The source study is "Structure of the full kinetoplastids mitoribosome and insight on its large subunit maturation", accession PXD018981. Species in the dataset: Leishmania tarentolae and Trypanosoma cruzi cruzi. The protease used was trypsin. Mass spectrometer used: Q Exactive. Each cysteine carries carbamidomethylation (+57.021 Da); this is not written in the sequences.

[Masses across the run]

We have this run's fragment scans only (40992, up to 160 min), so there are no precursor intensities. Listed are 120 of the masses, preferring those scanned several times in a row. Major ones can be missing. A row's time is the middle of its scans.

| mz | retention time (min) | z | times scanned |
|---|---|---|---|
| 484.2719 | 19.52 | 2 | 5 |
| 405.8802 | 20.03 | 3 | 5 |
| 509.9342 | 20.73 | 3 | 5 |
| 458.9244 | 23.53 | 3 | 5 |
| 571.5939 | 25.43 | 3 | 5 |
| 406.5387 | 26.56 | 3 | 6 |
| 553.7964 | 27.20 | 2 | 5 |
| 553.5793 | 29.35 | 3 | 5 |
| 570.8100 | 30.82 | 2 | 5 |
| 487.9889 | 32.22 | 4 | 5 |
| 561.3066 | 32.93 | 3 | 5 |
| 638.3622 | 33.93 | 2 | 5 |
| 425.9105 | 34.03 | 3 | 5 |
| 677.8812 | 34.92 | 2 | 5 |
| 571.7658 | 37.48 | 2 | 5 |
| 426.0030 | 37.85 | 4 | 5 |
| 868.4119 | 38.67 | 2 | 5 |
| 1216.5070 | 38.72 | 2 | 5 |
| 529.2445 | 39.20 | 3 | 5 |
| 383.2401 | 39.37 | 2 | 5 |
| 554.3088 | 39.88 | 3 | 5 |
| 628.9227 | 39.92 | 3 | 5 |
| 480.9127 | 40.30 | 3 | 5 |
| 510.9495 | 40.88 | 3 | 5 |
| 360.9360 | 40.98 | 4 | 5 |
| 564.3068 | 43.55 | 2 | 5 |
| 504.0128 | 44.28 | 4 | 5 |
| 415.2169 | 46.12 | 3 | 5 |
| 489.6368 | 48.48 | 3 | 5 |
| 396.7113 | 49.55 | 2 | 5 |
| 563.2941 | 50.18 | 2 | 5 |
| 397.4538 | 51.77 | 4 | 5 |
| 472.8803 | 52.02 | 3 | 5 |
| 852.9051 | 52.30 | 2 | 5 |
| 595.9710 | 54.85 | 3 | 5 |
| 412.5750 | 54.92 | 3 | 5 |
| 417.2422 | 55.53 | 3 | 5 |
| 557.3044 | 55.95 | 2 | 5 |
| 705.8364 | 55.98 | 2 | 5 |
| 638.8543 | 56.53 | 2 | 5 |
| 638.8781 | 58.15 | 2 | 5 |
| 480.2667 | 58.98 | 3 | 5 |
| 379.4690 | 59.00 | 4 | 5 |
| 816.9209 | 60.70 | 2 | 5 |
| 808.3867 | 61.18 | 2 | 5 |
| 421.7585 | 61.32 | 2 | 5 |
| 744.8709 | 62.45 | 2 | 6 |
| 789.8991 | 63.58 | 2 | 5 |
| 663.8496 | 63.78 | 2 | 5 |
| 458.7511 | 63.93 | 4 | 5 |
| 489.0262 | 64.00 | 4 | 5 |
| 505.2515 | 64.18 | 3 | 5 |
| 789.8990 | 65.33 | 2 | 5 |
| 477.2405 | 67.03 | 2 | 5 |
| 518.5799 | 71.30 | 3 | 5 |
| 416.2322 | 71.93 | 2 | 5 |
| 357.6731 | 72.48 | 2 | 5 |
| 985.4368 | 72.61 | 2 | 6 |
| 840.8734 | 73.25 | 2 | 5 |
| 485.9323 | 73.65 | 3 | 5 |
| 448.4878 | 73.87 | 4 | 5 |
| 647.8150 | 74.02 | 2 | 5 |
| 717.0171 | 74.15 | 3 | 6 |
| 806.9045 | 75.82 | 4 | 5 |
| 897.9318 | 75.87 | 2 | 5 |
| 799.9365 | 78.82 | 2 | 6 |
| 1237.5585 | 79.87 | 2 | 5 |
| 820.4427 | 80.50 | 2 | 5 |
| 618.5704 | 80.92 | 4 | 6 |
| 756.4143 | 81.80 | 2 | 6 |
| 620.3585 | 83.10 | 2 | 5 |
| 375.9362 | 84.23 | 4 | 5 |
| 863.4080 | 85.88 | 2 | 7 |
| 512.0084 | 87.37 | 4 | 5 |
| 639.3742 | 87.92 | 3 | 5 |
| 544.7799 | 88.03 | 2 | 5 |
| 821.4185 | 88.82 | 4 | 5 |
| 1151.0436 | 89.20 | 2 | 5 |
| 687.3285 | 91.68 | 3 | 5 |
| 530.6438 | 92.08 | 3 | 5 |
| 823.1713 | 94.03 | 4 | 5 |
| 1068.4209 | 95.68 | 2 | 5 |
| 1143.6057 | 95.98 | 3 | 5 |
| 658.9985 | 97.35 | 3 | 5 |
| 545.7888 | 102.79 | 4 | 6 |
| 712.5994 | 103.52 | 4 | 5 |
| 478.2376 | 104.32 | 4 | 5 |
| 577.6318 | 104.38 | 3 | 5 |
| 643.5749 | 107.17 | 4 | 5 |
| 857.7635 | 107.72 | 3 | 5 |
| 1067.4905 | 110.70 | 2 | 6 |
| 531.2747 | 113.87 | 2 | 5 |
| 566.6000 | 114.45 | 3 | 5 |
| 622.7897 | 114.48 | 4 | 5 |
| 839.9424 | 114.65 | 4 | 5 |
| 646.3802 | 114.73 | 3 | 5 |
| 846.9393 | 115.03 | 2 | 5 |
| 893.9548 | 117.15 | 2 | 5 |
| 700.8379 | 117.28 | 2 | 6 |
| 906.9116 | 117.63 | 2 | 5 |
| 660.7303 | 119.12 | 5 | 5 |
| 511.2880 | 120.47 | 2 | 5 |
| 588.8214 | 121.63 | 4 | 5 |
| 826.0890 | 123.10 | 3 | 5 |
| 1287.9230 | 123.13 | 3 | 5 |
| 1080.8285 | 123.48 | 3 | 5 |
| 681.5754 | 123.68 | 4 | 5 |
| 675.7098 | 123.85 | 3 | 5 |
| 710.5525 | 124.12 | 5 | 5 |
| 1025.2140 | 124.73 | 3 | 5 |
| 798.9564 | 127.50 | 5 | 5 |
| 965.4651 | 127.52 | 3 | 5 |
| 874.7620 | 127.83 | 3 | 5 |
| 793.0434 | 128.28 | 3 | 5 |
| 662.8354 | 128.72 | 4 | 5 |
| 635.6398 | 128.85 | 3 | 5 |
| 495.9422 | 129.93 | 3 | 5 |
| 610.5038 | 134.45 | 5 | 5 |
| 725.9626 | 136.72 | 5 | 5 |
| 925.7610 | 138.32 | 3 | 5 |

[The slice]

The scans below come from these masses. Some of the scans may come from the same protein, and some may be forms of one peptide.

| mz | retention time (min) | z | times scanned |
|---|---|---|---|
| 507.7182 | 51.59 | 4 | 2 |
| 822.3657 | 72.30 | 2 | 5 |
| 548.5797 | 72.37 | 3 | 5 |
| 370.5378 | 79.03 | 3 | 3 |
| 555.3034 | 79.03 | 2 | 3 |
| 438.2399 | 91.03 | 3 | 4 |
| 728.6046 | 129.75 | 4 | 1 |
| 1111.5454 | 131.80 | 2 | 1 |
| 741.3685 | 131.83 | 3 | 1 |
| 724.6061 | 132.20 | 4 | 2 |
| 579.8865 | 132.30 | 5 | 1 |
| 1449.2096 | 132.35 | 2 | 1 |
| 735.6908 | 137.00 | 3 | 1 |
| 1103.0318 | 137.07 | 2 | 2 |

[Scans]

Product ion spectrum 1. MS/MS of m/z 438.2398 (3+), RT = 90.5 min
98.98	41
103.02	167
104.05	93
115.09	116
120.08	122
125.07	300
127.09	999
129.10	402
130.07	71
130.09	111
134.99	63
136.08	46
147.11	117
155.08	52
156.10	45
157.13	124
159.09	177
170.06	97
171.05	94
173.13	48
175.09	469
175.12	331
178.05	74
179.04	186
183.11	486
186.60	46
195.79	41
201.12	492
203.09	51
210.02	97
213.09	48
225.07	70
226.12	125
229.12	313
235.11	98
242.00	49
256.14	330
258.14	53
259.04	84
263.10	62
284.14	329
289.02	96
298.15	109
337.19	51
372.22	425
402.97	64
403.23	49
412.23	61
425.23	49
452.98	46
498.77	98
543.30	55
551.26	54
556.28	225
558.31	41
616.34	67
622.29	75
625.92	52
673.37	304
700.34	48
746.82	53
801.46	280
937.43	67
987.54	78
Shortlist:
* LDPWKGPFPQK: 0.99
Source protein: Rhodanese domain-containing protein (LtaPh_3035700, A0A640KTV9)
Interpreted peaks:
98.98	41	?
103.02	167	?
104.05	93	?
115.09	116	?
120.08	122	F immonium
125.07	300	?
127.09	999	?
129.10	402	y1-H2O
130.07	71	?
130.09	111	y1-NH3
134.99	63	?
136.08	46	?
147.11	117	y1
155.08	52	?
156.10	45	?
157.13	124	?
159.09	177	W immonium
170.06	97	?
171.05	94	?
173.13	48	?
175.09	469	?
175.12	331	?
178.05	74	?
179.04	186	?
183.11	486	?
186.60	46	?
195.79	41	?
201.12	492	a2
203.09	51	?
210.02	97	?
213.09	48	?
225.07	70	?
226.12	125	?
229.12	313	b2
235.11	98	?
242.00	49	?
256.14	330	?
258.14	53	y2-NH3
259.04	84	?
263.10	62	?
284.14	329	?
289.02	96	?
298.15	109	?
337.19	51	y6++
372.22	425	y3
402.97	64	?
403.23	49	?
412.23	61	int(PWK)
425.23	49	?
452.98	46	?
498.77	98	?
543.30	55	?
551.26	54	?
556.28	225	?
558.31	41	?
616.34	67	y5
622.29	75	?
625.92	52	?
673.37	304	y6
700.34	48	?
746.82	53	?
801.46	280	y7
937.43	67	?
987.54	78	y8

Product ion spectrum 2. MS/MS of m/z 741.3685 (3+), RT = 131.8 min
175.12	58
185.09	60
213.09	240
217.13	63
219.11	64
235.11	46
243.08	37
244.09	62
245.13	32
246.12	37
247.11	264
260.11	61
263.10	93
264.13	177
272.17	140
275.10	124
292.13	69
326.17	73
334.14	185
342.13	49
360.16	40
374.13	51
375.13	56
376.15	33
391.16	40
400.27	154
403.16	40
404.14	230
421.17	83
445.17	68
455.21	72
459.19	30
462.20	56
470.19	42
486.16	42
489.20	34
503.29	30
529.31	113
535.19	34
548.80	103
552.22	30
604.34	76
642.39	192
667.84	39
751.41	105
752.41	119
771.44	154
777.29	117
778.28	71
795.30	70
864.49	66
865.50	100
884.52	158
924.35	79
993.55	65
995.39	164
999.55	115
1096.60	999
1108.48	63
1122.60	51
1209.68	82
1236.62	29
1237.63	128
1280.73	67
Shortlist:
* QYEMQDFALPDLELEKPR: 0.99
Source protein: Rhodanese domain-containing protein (LtaPh_3035700, A0A640KTV9)
Interpreted peaks:
175.12	58	y1
185.09	60	int(PD-CO)
213.09	240	int(PD)
217.13	63	?
219.11	64	int(FA)
235.11	46	int(DF-CO)
243.08	37	?
244.09	62	int(QD)
245.13	32	?
246.12	37	?
247.11	264	?
260.11	61	int(MQ)
263.10	93	int(DF)
264.13	177	a2
272.17	140	y2
275.10	124	b2-NH3
292.13	69	b2
326.17	73	int(LPD)
334.14	185	int(DFA)
342.13	49	?
360.16	40	?
374.13	51	?
375.13	56	int(MQD)
376.15	33	?
391.16	40	int(QDF)
400.27	154	y3
403.16	40	b3-H2O
404.14	230	b3-NH3
421.17	83	b3
445.17	68	?
455.21	72	int(PDLE)
459.19	30	?
462.20	56	int(QDFA)
470.19	42	?
486.16	42	?
489.20	34	?
503.29	30	?
529.31	113	y4
535.19	34	b4-NH3
548.80	103	y9++
552.22	30	b4
604.34	76	?
642.39	192	y5
667.84	39	?
751.41	105	?
752.41	119	?
771.44	154	y6
777.29	117	b6-H2O
778.28	71	?
795.30	70	b6
864.49	66	?
865.50	100	?
884.52	158	y7
924.35	79	b7-H2O
993.55	65	?
995.39	164	b8-H2O
999.55	115	y8
1096.60	999	y9
1108.48	63	b9-H2O
1122.60	51	?
1209.68	82	y10
1236.62	29	?
1237.63	128	?
1280.73	67	y11
Apparently also in the isolation window: FPDEQLFTNLTR/2 at m/z 740.88, with b2 = 245.13; b3 = 360.16; b4 = 489.20; y4 = 503.29; y5 = 604.34; y6 = 751.41; y7 = 864.49; y10 = 1236.62

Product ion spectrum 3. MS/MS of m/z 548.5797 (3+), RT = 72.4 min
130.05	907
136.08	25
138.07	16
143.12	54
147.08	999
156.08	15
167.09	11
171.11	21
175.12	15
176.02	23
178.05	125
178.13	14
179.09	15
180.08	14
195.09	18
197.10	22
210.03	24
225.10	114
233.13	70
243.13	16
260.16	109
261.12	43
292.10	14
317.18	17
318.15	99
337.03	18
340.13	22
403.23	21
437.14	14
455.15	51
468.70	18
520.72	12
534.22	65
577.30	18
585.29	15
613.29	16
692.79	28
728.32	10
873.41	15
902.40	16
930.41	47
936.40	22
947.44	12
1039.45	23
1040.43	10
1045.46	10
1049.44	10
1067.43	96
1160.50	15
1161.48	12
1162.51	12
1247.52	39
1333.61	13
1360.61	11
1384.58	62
Shortlist:
* HSDDGPRGNMPYGLQ: 0.99
Source protein: Rhodanese domain-containing protein (LtaPh_3035700, A0A640KTV9)
Interpreted peaks:
130.05	907	y1-NH3
136.08	25	Y immonium
138.07	16	?
143.12	54	int(GL-CO)
147.08	999	y1
156.08	15	?
167.09	11	?
171.11	21	int(GL)
175.12	15	?
176.02	23	?
178.05	125	?
178.13	14	?
179.09	15	?
180.08	14	?
195.09	18	?
197.10	22	a2
210.03	24	?
225.10	114	b2
233.13	70	int(PY-CO)
243.13	16	y2-NH3
260.16	109	y2
261.12	43	int(PY)
292.10	14	?
317.18	17	y3
318.15	99	int(PYG)
337.03	18	?
340.13	22	b3
403.23	21	?
437.14	14	b4-H2O
455.15	51	b4
468.70	18	b9++
520.72	12	?
534.22	65	b10++
577.30	18	y5
585.29	15	?
613.29	16	?
692.79	28	b13++
728.32	10	?
873.41	15	?
902.40	16	?
930.41	47	?
936.40	22	b9
947.44	12	?
1039.45	23	?
1040.43	10	?
1045.46	10	?
1049.44	10	b10-H2O
1067.43	96	b10
1160.50	15	?
1161.48	12	?
1162.51	12	?
1247.52	39	?
1333.61	13	?
1360.61	11	?
1384.58	62	b13

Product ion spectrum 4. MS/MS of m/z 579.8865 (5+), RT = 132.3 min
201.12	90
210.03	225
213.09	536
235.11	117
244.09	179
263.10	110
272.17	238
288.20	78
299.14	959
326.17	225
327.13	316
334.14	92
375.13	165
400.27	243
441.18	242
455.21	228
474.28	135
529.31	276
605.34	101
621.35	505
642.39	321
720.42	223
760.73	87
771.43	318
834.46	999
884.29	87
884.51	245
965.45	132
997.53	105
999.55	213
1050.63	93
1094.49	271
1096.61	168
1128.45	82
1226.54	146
Compared with scan 2, this peptide measures about 673.31 Da heavier. The peaks in common include scan 2's y2, y3, y4, y5, y6, y7, y8 and y9. Shifted by that mass: that scan's b2 to 965.45 (b8 here), b3 to 1094.49 (b9 here).
Shortlist:
* TGPFDRQYEMQDFALPDLELEKPR: 0.90
Source protein: Rhodanese domain-containing protein (LtaPh_3035700, A0A640KTV9)
Interpreted peaks:
201.12	90	?
210.03	225	?
213.09	536	?
235.11	117	?
244.09	179	?
263.10	110	?
272.17	238	y2
288.20	78	?
299.14	959	?
326.17	225	int(LPD)
327.13	316	?
334.14	92	int(DFA)
375.13	165	int(MQD)
400.27	243	y3
441.18	242	?
455.21	228	int(PDLE)
474.28	135	?
529.31	276	y4
605.34	101	y10++
621.35	505	?
642.39	321	y5
720.42	223	?
760.73	87	?
771.43	318	y6
834.46	999	?
884.29	87	?
884.51	245	y7
965.45	132	b8
997.53	105	?
999.55	213	y8
1050.63	93	?
1094.49	271	b9
1096.61	168	y9
1128.45	82	?
1226.54	146	?
Apparently also in the isolation window: YYNVFWIR/2 at m/z 580.80, with y2 = 288.20; b2 = 327.13; b3 = 441.18; y3 = 474.28; y4 = 621.35; y5 = 720.42; y6 = 834.46; y7 = 997.53

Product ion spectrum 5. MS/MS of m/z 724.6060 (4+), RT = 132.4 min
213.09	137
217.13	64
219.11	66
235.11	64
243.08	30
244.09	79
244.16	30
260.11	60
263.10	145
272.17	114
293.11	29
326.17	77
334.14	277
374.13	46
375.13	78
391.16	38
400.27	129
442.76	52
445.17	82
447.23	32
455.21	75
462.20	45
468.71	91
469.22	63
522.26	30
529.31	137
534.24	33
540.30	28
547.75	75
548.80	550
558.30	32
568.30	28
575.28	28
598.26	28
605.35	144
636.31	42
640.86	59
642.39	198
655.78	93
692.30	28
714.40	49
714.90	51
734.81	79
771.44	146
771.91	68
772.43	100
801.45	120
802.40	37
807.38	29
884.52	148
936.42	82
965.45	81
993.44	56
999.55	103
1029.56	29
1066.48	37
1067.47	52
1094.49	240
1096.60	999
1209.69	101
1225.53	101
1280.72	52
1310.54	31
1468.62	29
The same neutral mass as scan 4, in a different charge state and at about the same time. The peaks in common include that scan's y3, y4, y5, y6, y7, y8, y9 and y10++.
Shortlist:
* TGPFDRQYEMQDFALPDLELEKPR: 0.99
Source protein: Rhodanese domain-containing protein (LtaPh_3035700, A0A640KTV9)
Interpreted peaks:
213.09	137	int(PD)
217.13	64	?
219.11	66	int(FA)
235.11	64	int(FD-CO)
243.08	30	?
244.09	79	int(QD)
244.16	30	?
260.11	60	int(MQ)
263.10	145	int(FD)
272.17	114	y2
293.11	29	int(YE)
326.17	77	int(LPD)
334.14	277	int(DFA)
374.13	46	?
375.13	78	int(MQD)
391.16	38	int(QDF)
400.27	129	y3
442.76	52	y7++
445.17	82	?
447.23	32	int(DFAL)
455.21	75	int(PDLE)
462.20	45	int(QDFA)
468.71	91	?
469.22	63	?
522.26	30	?
529.31	137	y4
534.24	33	?
540.30	28	?
547.75	75	b9++
548.80	550	y9++
558.30	32	?
568.30	28	int(PDLEL)
575.28	28	?
598.26	28	?
605.35	144	y10++
636.31	42	?
640.86	59	y11++
642.39	198	y5
655.78	93	?
692.30	28	?
714.40	49	y12++
714.90	51	y12++ isotope
734.81	79	b12++
771.44	146	y6
771.91	68	y13++
772.43	100	?
801.45	120	?
802.40	37	?
807.38	29	int(PFDRQY)
884.52	148	y7
936.42	82	?
965.45	81	b8
993.44	56	?
999.55	103	y8
1029.56	29	?
1066.48	37	?
1067.47	52	?
1094.49	240	b9
1096.60	999	y9
1209.69	101	y10
1225.53	101	b10
1280.72	52	y11
1310.54	31	?
1468.62	29	b12

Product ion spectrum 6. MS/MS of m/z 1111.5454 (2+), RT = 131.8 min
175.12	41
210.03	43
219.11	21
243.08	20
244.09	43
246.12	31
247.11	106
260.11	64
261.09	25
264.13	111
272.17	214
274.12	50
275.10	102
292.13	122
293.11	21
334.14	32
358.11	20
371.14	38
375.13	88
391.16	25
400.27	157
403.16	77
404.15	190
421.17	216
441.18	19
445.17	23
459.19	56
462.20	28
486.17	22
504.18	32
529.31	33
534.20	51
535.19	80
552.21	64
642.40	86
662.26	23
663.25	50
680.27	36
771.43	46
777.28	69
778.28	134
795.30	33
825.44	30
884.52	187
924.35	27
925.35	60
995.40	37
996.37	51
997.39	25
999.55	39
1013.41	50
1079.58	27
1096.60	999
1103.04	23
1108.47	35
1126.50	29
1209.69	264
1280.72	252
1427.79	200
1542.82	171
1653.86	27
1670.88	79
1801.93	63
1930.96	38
Same neutral mass as scan 2, in a different charge state and at about the same time. Recurring here: that scan's y4, y5, y6, y7, y8, y9, y10 and y11.
Shortlist:
* QYEMQDFALPDLELEKPR: 0.99
Source protein: Rhodanese domain-containing protein (LtaPh_3035700, A0A640KTV9)
Interpreted peaks:
175.12	41	y1
210.03	43	?
219.11	21	int(FA)
243.08	20	int(EM-H2O)
244.09	43	int(QD)
246.12	31	?
247.11	106	?
260.11	64	int(MQ)
261.09	25	int(EM)
264.13	111	a2
272.17	214	y2
274.12	50	b2-H2O
275.10	102	b2-NH3
292.13	122	b2
293.11	21	int(YE)
334.14	32	int(DFA)
358.11	20	?
371.14	38	?
375.13	88	int(MQD)
391.16	25	int(QDF)
400.27	157	y3
403.16	77	b3-H2O
404.15	190	b3-NH3
421.17	216	b3
441.18	19	?
445.17	23	?
459.19	56	?
462.20	28	int(QDFA)
486.17	22	?
504.18	32	int(EMQD)
529.31	33	y4
534.20	51	b4-H2O
535.19	80	b4-NH3
552.21	64	b4
642.40	86	y5
662.26	23	b5-H2O
663.25	50	b5-NH3
680.27	36	b5
771.43	46	y6
777.28	69	b6-H2O
778.28	134	b6-NH3
795.30	33	b6
825.44	30	?
884.52	187	y7
924.35	27	b7-H2O
925.35	60	b7-NH3
995.40	37	b8-H2O
996.37	51	b8-NH3
997.39	25	?
999.55	39	y8
1013.41	50	b8
1079.58	27	y9-NH3
1096.60	999	y9
1103.04	23	prec-NH3++
1108.47	35	b9-H2O
1126.50	29	?
1209.69	264	y10
1280.72	252	y11
1427.79	200	y12
1542.82	171	y13
1653.86	27	y14-NH3
1670.88	79	y14
1801.93	63	y15
1930.96	38	y16

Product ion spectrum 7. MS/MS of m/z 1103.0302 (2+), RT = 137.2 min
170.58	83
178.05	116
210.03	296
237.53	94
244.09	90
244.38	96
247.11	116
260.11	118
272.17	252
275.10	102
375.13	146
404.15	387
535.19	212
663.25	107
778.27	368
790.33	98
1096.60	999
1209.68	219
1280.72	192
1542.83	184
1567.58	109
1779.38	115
Against scan 6, this peptide measures about 17.03 Da lighter. Recurring here: scan 6's y2, y9, y10, y11 and y13. Shifted by that mass: that scan's b2 to 275.10, b3 to 404.15, b4 to 535.19, b5 to 663.25, b6 to 778.27.
Shortlist:
* (pyro)-QYEMQDFALPDLELEKPR: 0.99
Source protein: Rhodanese domain-containing protein (LtaPh_3035700, A0A640KTV9)
Interpreted peaks:
170.58	83	?
178.05	116	?
210.03	296	?
237.53	94	?
244.09	90	int(QD)
244.38	96	?
247.11	116	a2
260.11	118	int(MQ)
272.17	252	y2
275.10	102	b2
375.13	146	int(MQD)
404.15	387	b3
535.19	212	b4
663.25	107	b5
778.27	368	b6
790.33	98	?
1096.60	999	y9
1209.68	219	y10
1280.72	192	y11
1542.83	184	y13
1567.58	109	?
1779.38	115	?

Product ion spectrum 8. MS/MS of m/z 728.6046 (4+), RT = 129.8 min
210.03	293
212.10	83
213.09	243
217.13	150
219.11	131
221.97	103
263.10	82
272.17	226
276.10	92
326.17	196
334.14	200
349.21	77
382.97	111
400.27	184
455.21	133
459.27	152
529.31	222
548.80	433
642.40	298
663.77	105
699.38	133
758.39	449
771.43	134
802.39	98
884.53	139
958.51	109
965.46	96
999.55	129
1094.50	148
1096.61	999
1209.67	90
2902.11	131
Compared with scan 4, this peptide measures about 15.99 Da heavier. Recurring here: that scan's y2, y3, y4, y5, y6, y7, y8 and y9.
Shortlist:
* TGPFDRQYEM(ox)QDFALPDLELEKPR: 0.99
Source protein: Rhodanese domain-containing protein (LtaPh_3035700, A0A640KTV9)
Interpreted peaks:
210.03	293	?
212.10	83	?
213.09	243	int(PD)
217.13	150	?
219.11	131	int(FA)
221.97	103	?
263.10	82	int(FD)
272.17	226	y2
276.10	92	?
326.17	196	int(LPD)
334.14	200	int(DFA)
349.21	77	?
382.97	111	?
400.27	184	y3
455.21	133	int(PDLE)
459.27	152	?
529.31	222	y4
548.80	433	y9++
642.40	298	y5
663.77	105	?
699.38	133	?
758.39	449	?
771.43	134	y6
802.39	98	b7
884.53	139	y7
958.51	109	?
965.46	96	b8
999.55	129	y8
1094.50	148	b9
1096.61	999	y9
1209.67	90	y10
2902.11	131	?

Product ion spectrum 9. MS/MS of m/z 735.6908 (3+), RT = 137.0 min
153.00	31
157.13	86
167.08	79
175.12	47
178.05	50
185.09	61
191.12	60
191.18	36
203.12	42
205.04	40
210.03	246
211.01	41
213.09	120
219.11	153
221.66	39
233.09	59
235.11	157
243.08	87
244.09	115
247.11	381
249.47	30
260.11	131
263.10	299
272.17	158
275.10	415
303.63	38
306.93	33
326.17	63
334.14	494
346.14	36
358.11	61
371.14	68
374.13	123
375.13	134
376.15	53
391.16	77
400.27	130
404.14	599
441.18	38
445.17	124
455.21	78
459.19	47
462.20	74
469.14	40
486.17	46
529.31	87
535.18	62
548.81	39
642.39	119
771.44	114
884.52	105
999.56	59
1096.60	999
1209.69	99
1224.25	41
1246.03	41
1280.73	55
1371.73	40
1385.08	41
The same neutral mass as scan 7, at another charge and at about the same time. The peaks in common include that scan's b2, b3, b4, y2, y9, y10 and y11.
Shortlist:
* (pyro)-QYEMQDFALPDLELEKPR: 0.99
Source protein: Rhodanese domain-containing protein (LtaPh_3035700, A0A640KTV9)
Interpreted peaks:
153.00	31	?
157.13	86	?
167.08	79	?
175.12	47	y1
178.05	50	?
185.09	61	int(PD-CO)
191.12	60	int(FA-CO)
191.18	36	?
203.12	42	?
205.04	40	?
210.03	246	?
211.01	41	?
213.09	120	int(PD)
219.11	153	int(FA)
221.66	39	?
233.09	59	?
235.11	157	int(DF-CO)
243.08	87	?
244.09	115	int(QD)
247.11	381	a2
249.47	30	?
260.11	131	int(MQ)
263.10	299	int(DF)
272.17	158	y2
275.10	415	b2
303.63	38	?
306.93	33	?
326.17	63	int(LPD)
334.14	494	int(DFA)
346.14	36	?
358.11	61	?
371.14	68	?
374.13	123	?
375.13	134	int(MQD)
376.15	53	a3
391.16	77	int(QDF)
400.27	130	y3
404.14	599	b3
441.18	38	?
445.17	124	?
455.21	78	int(PDLE)
459.19	47	?
462.20	74	int(QDFA)
469.14	40	?
486.17	46	?
529.31	87	y4
535.18	62	b4
548.81	39	y9++
642.39	119	y5
771.44	114	y6
884.52	105	y7
999.56	59	?
1096.60	999	y9
1209.69	99	y10
1224.25	41	?
1246.03	41	?
1280.73	55	y11
1371.73	40	?
1385.08	41	?

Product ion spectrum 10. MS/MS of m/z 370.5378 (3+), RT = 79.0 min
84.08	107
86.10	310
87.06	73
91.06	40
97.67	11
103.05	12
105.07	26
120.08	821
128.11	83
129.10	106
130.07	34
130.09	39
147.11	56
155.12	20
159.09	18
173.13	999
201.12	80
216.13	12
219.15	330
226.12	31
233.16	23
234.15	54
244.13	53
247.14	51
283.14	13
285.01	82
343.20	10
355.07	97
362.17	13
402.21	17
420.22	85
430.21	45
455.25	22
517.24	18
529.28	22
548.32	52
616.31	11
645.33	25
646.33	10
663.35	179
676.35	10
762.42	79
Shortlist:
* SIFVDKWSK: 0.99
Source protein: Rhodanese domain-containing protein (LtaPh_3035700, A0A640KTV9)
Interpreted peaks:
84.08	107	K-NH3 immonium
86.10	310	L/I immonium
87.06	73	?
91.06	40	?
97.67	11	?
103.05	12	?
105.07	26	?
120.08	821	F immonium
128.11	83	?
129.10	106	y1-H2O
130.07	34	?
130.09	39	y1-NH3
147.11	56	y1
155.12	20	?
159.09	18	W immonium
173.13	999	a2
201.12	80	b2
216.13	12	y2-H2O
219.15	330	int(FV-CO)
226.12	31	?
233.16	23	?
234.15	54	y2
244.13	53	int(DK)
247.14	51	int(FV)
283.14	13	?
285.01	82	?
343.20	10	int(VDK)
355.07	97	?
362.17	13	int(FVD)
402.21	17	y3-H2O
420.22	85	y3
430.21	45	int(DKW)
455.25	22	y7++
517.24	18	int(DKWS)
529.28	22	int(VDKW)
548.32	52	y4
616.31	11	?
645.33	25	y5-H2O
646.33	10	?
663.35	179	y5
676.35	10	?
762.42	79	y6

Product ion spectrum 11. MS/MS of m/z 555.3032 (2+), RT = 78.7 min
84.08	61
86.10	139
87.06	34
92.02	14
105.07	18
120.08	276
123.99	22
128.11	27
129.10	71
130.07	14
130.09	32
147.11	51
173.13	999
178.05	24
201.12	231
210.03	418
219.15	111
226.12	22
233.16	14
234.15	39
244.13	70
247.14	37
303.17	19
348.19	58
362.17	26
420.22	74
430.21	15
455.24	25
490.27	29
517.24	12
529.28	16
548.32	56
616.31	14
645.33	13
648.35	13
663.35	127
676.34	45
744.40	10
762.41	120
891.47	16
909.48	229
Same neutral mass as scan 10, at another charge and at about the same time. Shared peaks include that scan's b2, y1, y2, y3, y4, y5, y6 and y7++.
Shortlist:
* SIFVDKWSK: 0.99
Source protein: Rhodanese domain-containing protein (LtaPh_3035700, A0A640KTV9)
Interpreted peaks:
84.08	61	K-NH3 immonium
86.10	139	L/I immonium
87.06	34	?
92.02	14	?
105.07	18	?
120.08	276	F immonium
123.99	22	?
128.11	27	?
129.10	71	y1-H2O
130.07	14	?
130.09	32	y1-NH3
147.11	51	y1
173.13	999	a2
178.05	24	?
201.12	231	b2
210.03	418	?
219.15	111	int(FV-CO)
226.12	22	?
233.16	14	?
234.15	39	y2
244.13	70	int(DK)
247.14	37	int(FV)
303.17	19	?
348.19	58	b3
362.17	26	int(FVD)
420.22	74	y3
430.21	15	int(DKW)
455.24	25	y7++
490.27	29	int(FVDK)
517.24	12	int(DKWS)
529.28	16	int(VDKW)
548.32	56	y4
616.31	14	?
645.33	13	y5-H2O
648.35	13	?
663.35	127	y5
676.34	45	?
744.40	10	y6-H2O
762.41	120	y6
891.47	16	y7-H2O
909.48	229	y7

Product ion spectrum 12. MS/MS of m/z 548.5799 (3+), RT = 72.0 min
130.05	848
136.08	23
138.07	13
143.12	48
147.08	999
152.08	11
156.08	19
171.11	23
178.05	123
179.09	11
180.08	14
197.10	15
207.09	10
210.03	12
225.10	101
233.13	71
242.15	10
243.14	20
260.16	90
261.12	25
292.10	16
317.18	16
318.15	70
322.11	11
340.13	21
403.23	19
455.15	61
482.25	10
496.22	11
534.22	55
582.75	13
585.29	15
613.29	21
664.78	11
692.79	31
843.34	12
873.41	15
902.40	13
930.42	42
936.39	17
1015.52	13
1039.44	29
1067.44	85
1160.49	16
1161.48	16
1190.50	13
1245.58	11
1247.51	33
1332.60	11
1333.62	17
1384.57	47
Same precursor as scan 3 and at about the same time. Recurring here: that scan's b9, b10, b10++, b13, b13++, y1, y2 and y3.
Shortlist:
* HSDDGPRGNMPYGLQ: 0.99
Source protein: Rhodanese domain-containing protein (LtaPh_3035700, A0A640KTV9)
Interpreted peaks:
130.05	848	y1-NH3
136.08	23	Y immonium
138.07	13	?
143.12	48	int(GL-CO)
147.08	999	y1
152.08	11	?
156.08	19	?
171.11	23	int(GL)
178.05	123	?
179.09	11	?
180.08	14	?
197.10	15	a2
207.09	10	b2-H2O
210.03	12	?
225.10	101	b2
233.13	71	int(PY-CO)
242.15	10	y2-H2O
243.14	20	y2-NH3
260.16	90	y2
261.12	25	int(PY)
292.10	16	?
317.18	16	y3
318.15	70	int(PYG)
322.11	11	b3-H2O
340.13	21	b3
403.23	19	?
455.15	61	b4
482.25	10	?
496.22	11	?
534.22	55	b10++
582.75	13	b11++
585.29	15	?
613.29	21	?
664.78	11	?
692.79	31	b13++
843.34	12	?
873.41	15	?
902.40	13	?
930.42	42	?
936.39	17	b9
1015.52	13	?
1039.44	29	a10
1067.44	85	b10
1160.49	16	?
1161.48	16	?
1190.50	13	?
1245.58	11	?
1247.51	33	?
1332.60	11	?
1333.62	17	?
1384.57	47	b13

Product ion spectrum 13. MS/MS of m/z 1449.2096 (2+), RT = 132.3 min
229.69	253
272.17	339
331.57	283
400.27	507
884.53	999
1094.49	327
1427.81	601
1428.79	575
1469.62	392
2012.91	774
Shortlist:
* TGPFDRQYEMQDFALPDLELEKPR selected as M+2: 0.55
Source protein: Rhodanese domain-containing protein (LtaPh_3035700, A0A640KTV9), if the peptide is right
Interpreted peaks:
229.69	253	?
272.17	339	y2
331.57	283	?
400.27	507	y3
884.53	999	y7
1094.49	327	b9
1427.81	601	?
1428.79	575	?
1469.62	392	?
2012.91	774	?

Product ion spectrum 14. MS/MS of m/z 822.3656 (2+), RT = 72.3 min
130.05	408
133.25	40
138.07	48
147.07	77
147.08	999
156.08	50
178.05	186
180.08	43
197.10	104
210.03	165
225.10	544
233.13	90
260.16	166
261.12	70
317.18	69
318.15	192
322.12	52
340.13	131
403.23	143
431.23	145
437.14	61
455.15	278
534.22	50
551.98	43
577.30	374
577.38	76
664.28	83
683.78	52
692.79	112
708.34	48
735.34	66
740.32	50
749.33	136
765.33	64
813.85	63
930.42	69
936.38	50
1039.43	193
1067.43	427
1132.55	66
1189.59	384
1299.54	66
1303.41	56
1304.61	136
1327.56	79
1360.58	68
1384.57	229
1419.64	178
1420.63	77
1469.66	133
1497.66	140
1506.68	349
Same neutral mass as scan 3, in a different charge state and at about the same time. Recurring here: scan 3's b10, b10++, b13, b13++, y1, y2, y3 and y5.
Shortlist:
* HSDDGPRGNMPYGLQ: 0.99
Source protein: Rhodanese domain-containing protein (LtaPh_3035700, A0A640KTV9)
Interpreted peaks:
130.05	408	y1-NH3
133.25	40	?
138.07	48	?
147.07	77	?
147.08	999	y1
156.08	50	?
178.05	186	?
180.08	43	?
197.10	104	a2
210.03	165	?
225.10	544	b2
233.13	90	int(PY-CO)
260.16	166	y2
261.12	70	int(PY)
317.18	69	y3
318.15	192	int(PYG)
322.12	52	b3-H2O
340.13	131	b3
403.23	143	?
431.23	145	int(PYGL)
437.14	61	b4-H2O
455.15	278	b4
534.22	50	b10++
551.98	43	?
577.30	374	y5
577.38	76	?
664.28	83	b12++
683.78	52	b13-H2O++
692.79	112	b13++
708.34	48	y6
735.34	66	?
740.32	50	b14-H2O++
749.33	136	b14++
765.33	64	b7
813.85	63	prec-NH3++
930.42	69	?
936.38	50	?
1039.43	193	?
1067.43	427	b10
1132.55	66	y10
1189.59	384	y11
1299.54	66	?
1303.41	56	?
1304.61	136	y12
1327.56	79	b12
1360.58	68	?
1384.57	229	b13
1419.64	178	y13
1420.63	77	?
1469.66	133	a14
1497.66	140	b14
1506.68	349	y14

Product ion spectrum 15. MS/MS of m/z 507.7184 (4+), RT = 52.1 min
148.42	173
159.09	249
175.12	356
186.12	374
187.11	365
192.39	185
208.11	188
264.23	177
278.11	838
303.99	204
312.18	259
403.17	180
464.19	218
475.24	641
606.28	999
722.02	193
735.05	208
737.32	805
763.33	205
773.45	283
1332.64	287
Shortlist: no reliable match

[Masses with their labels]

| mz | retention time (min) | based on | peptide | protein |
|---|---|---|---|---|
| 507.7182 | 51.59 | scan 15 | unassigned | - |
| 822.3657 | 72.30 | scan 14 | HSDDGPRGNMPYGLQ | Rhodanese domain-containing protein (A0A640KTV9) |
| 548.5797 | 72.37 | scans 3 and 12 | HSDDGPRGNMPYGLQ | Rhodanese domain-containing protein (A0A640KTV9) |
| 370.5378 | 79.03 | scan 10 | SIFVDKWSK | Rhodanese domain-containing protein (A0A640KTV9) |
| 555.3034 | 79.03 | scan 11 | SIFVDKWSK | Rhodanese domain-containing protein (A0A640KTV9) |
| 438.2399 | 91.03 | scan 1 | LDPWKGPFPQK | Rhodanese domain-containing protein (A0A640KTV9) |
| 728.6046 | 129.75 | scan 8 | TGPFDRQYEM(ox)QDFALPDLELEKPR | Rhodanese domain-containing protein (A0A640KTV9) |
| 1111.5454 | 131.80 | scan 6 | QYEMQDFALPDLELEKPR | Rhodanese domain-containing protein (A0A640KTV9) |
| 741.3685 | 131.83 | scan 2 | QYEMQDFALPDLELEKPR | Rhodanese domain-containing protein (A0A640KTV9) |
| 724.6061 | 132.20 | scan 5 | TGPFDRQYEMQDFALPDLELEKPR | Rhodanese domain-containing protein (A0A640KTV9) |
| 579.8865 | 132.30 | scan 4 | TGPFDRQYEMQDFALPDLELEKPR | Rhodanese domain-containing protein (A0A640KTV9) |
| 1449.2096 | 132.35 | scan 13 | TGPFDRQYEMQDFALPDLELEKPR selected as M+2 (uncertain) | Rhodanese domain-containing protein (A0A640KTV9), if the peptide is right |
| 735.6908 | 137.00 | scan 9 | (pyro)-QYEMQDFALPDLELEKPR | Rhodanese domain-containing protein (A0A640KTV9) |
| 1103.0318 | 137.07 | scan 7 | (pyro)-QYEMQDFALPDLELEKPR | Rhodanese domain-containing protein (A0A640KTV9) |

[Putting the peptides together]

- Scans 1, 2, 3, 4, 5, 6, 7, 8, 9, 10, 11, 12 and 14: 5 peptides of Rhodanese domain-containing protein (LtaPh_3035700, A0A640KTV9). These scans cover residues 183-202 and 209-247 of its 247 residues. Scan 13 may belong here too.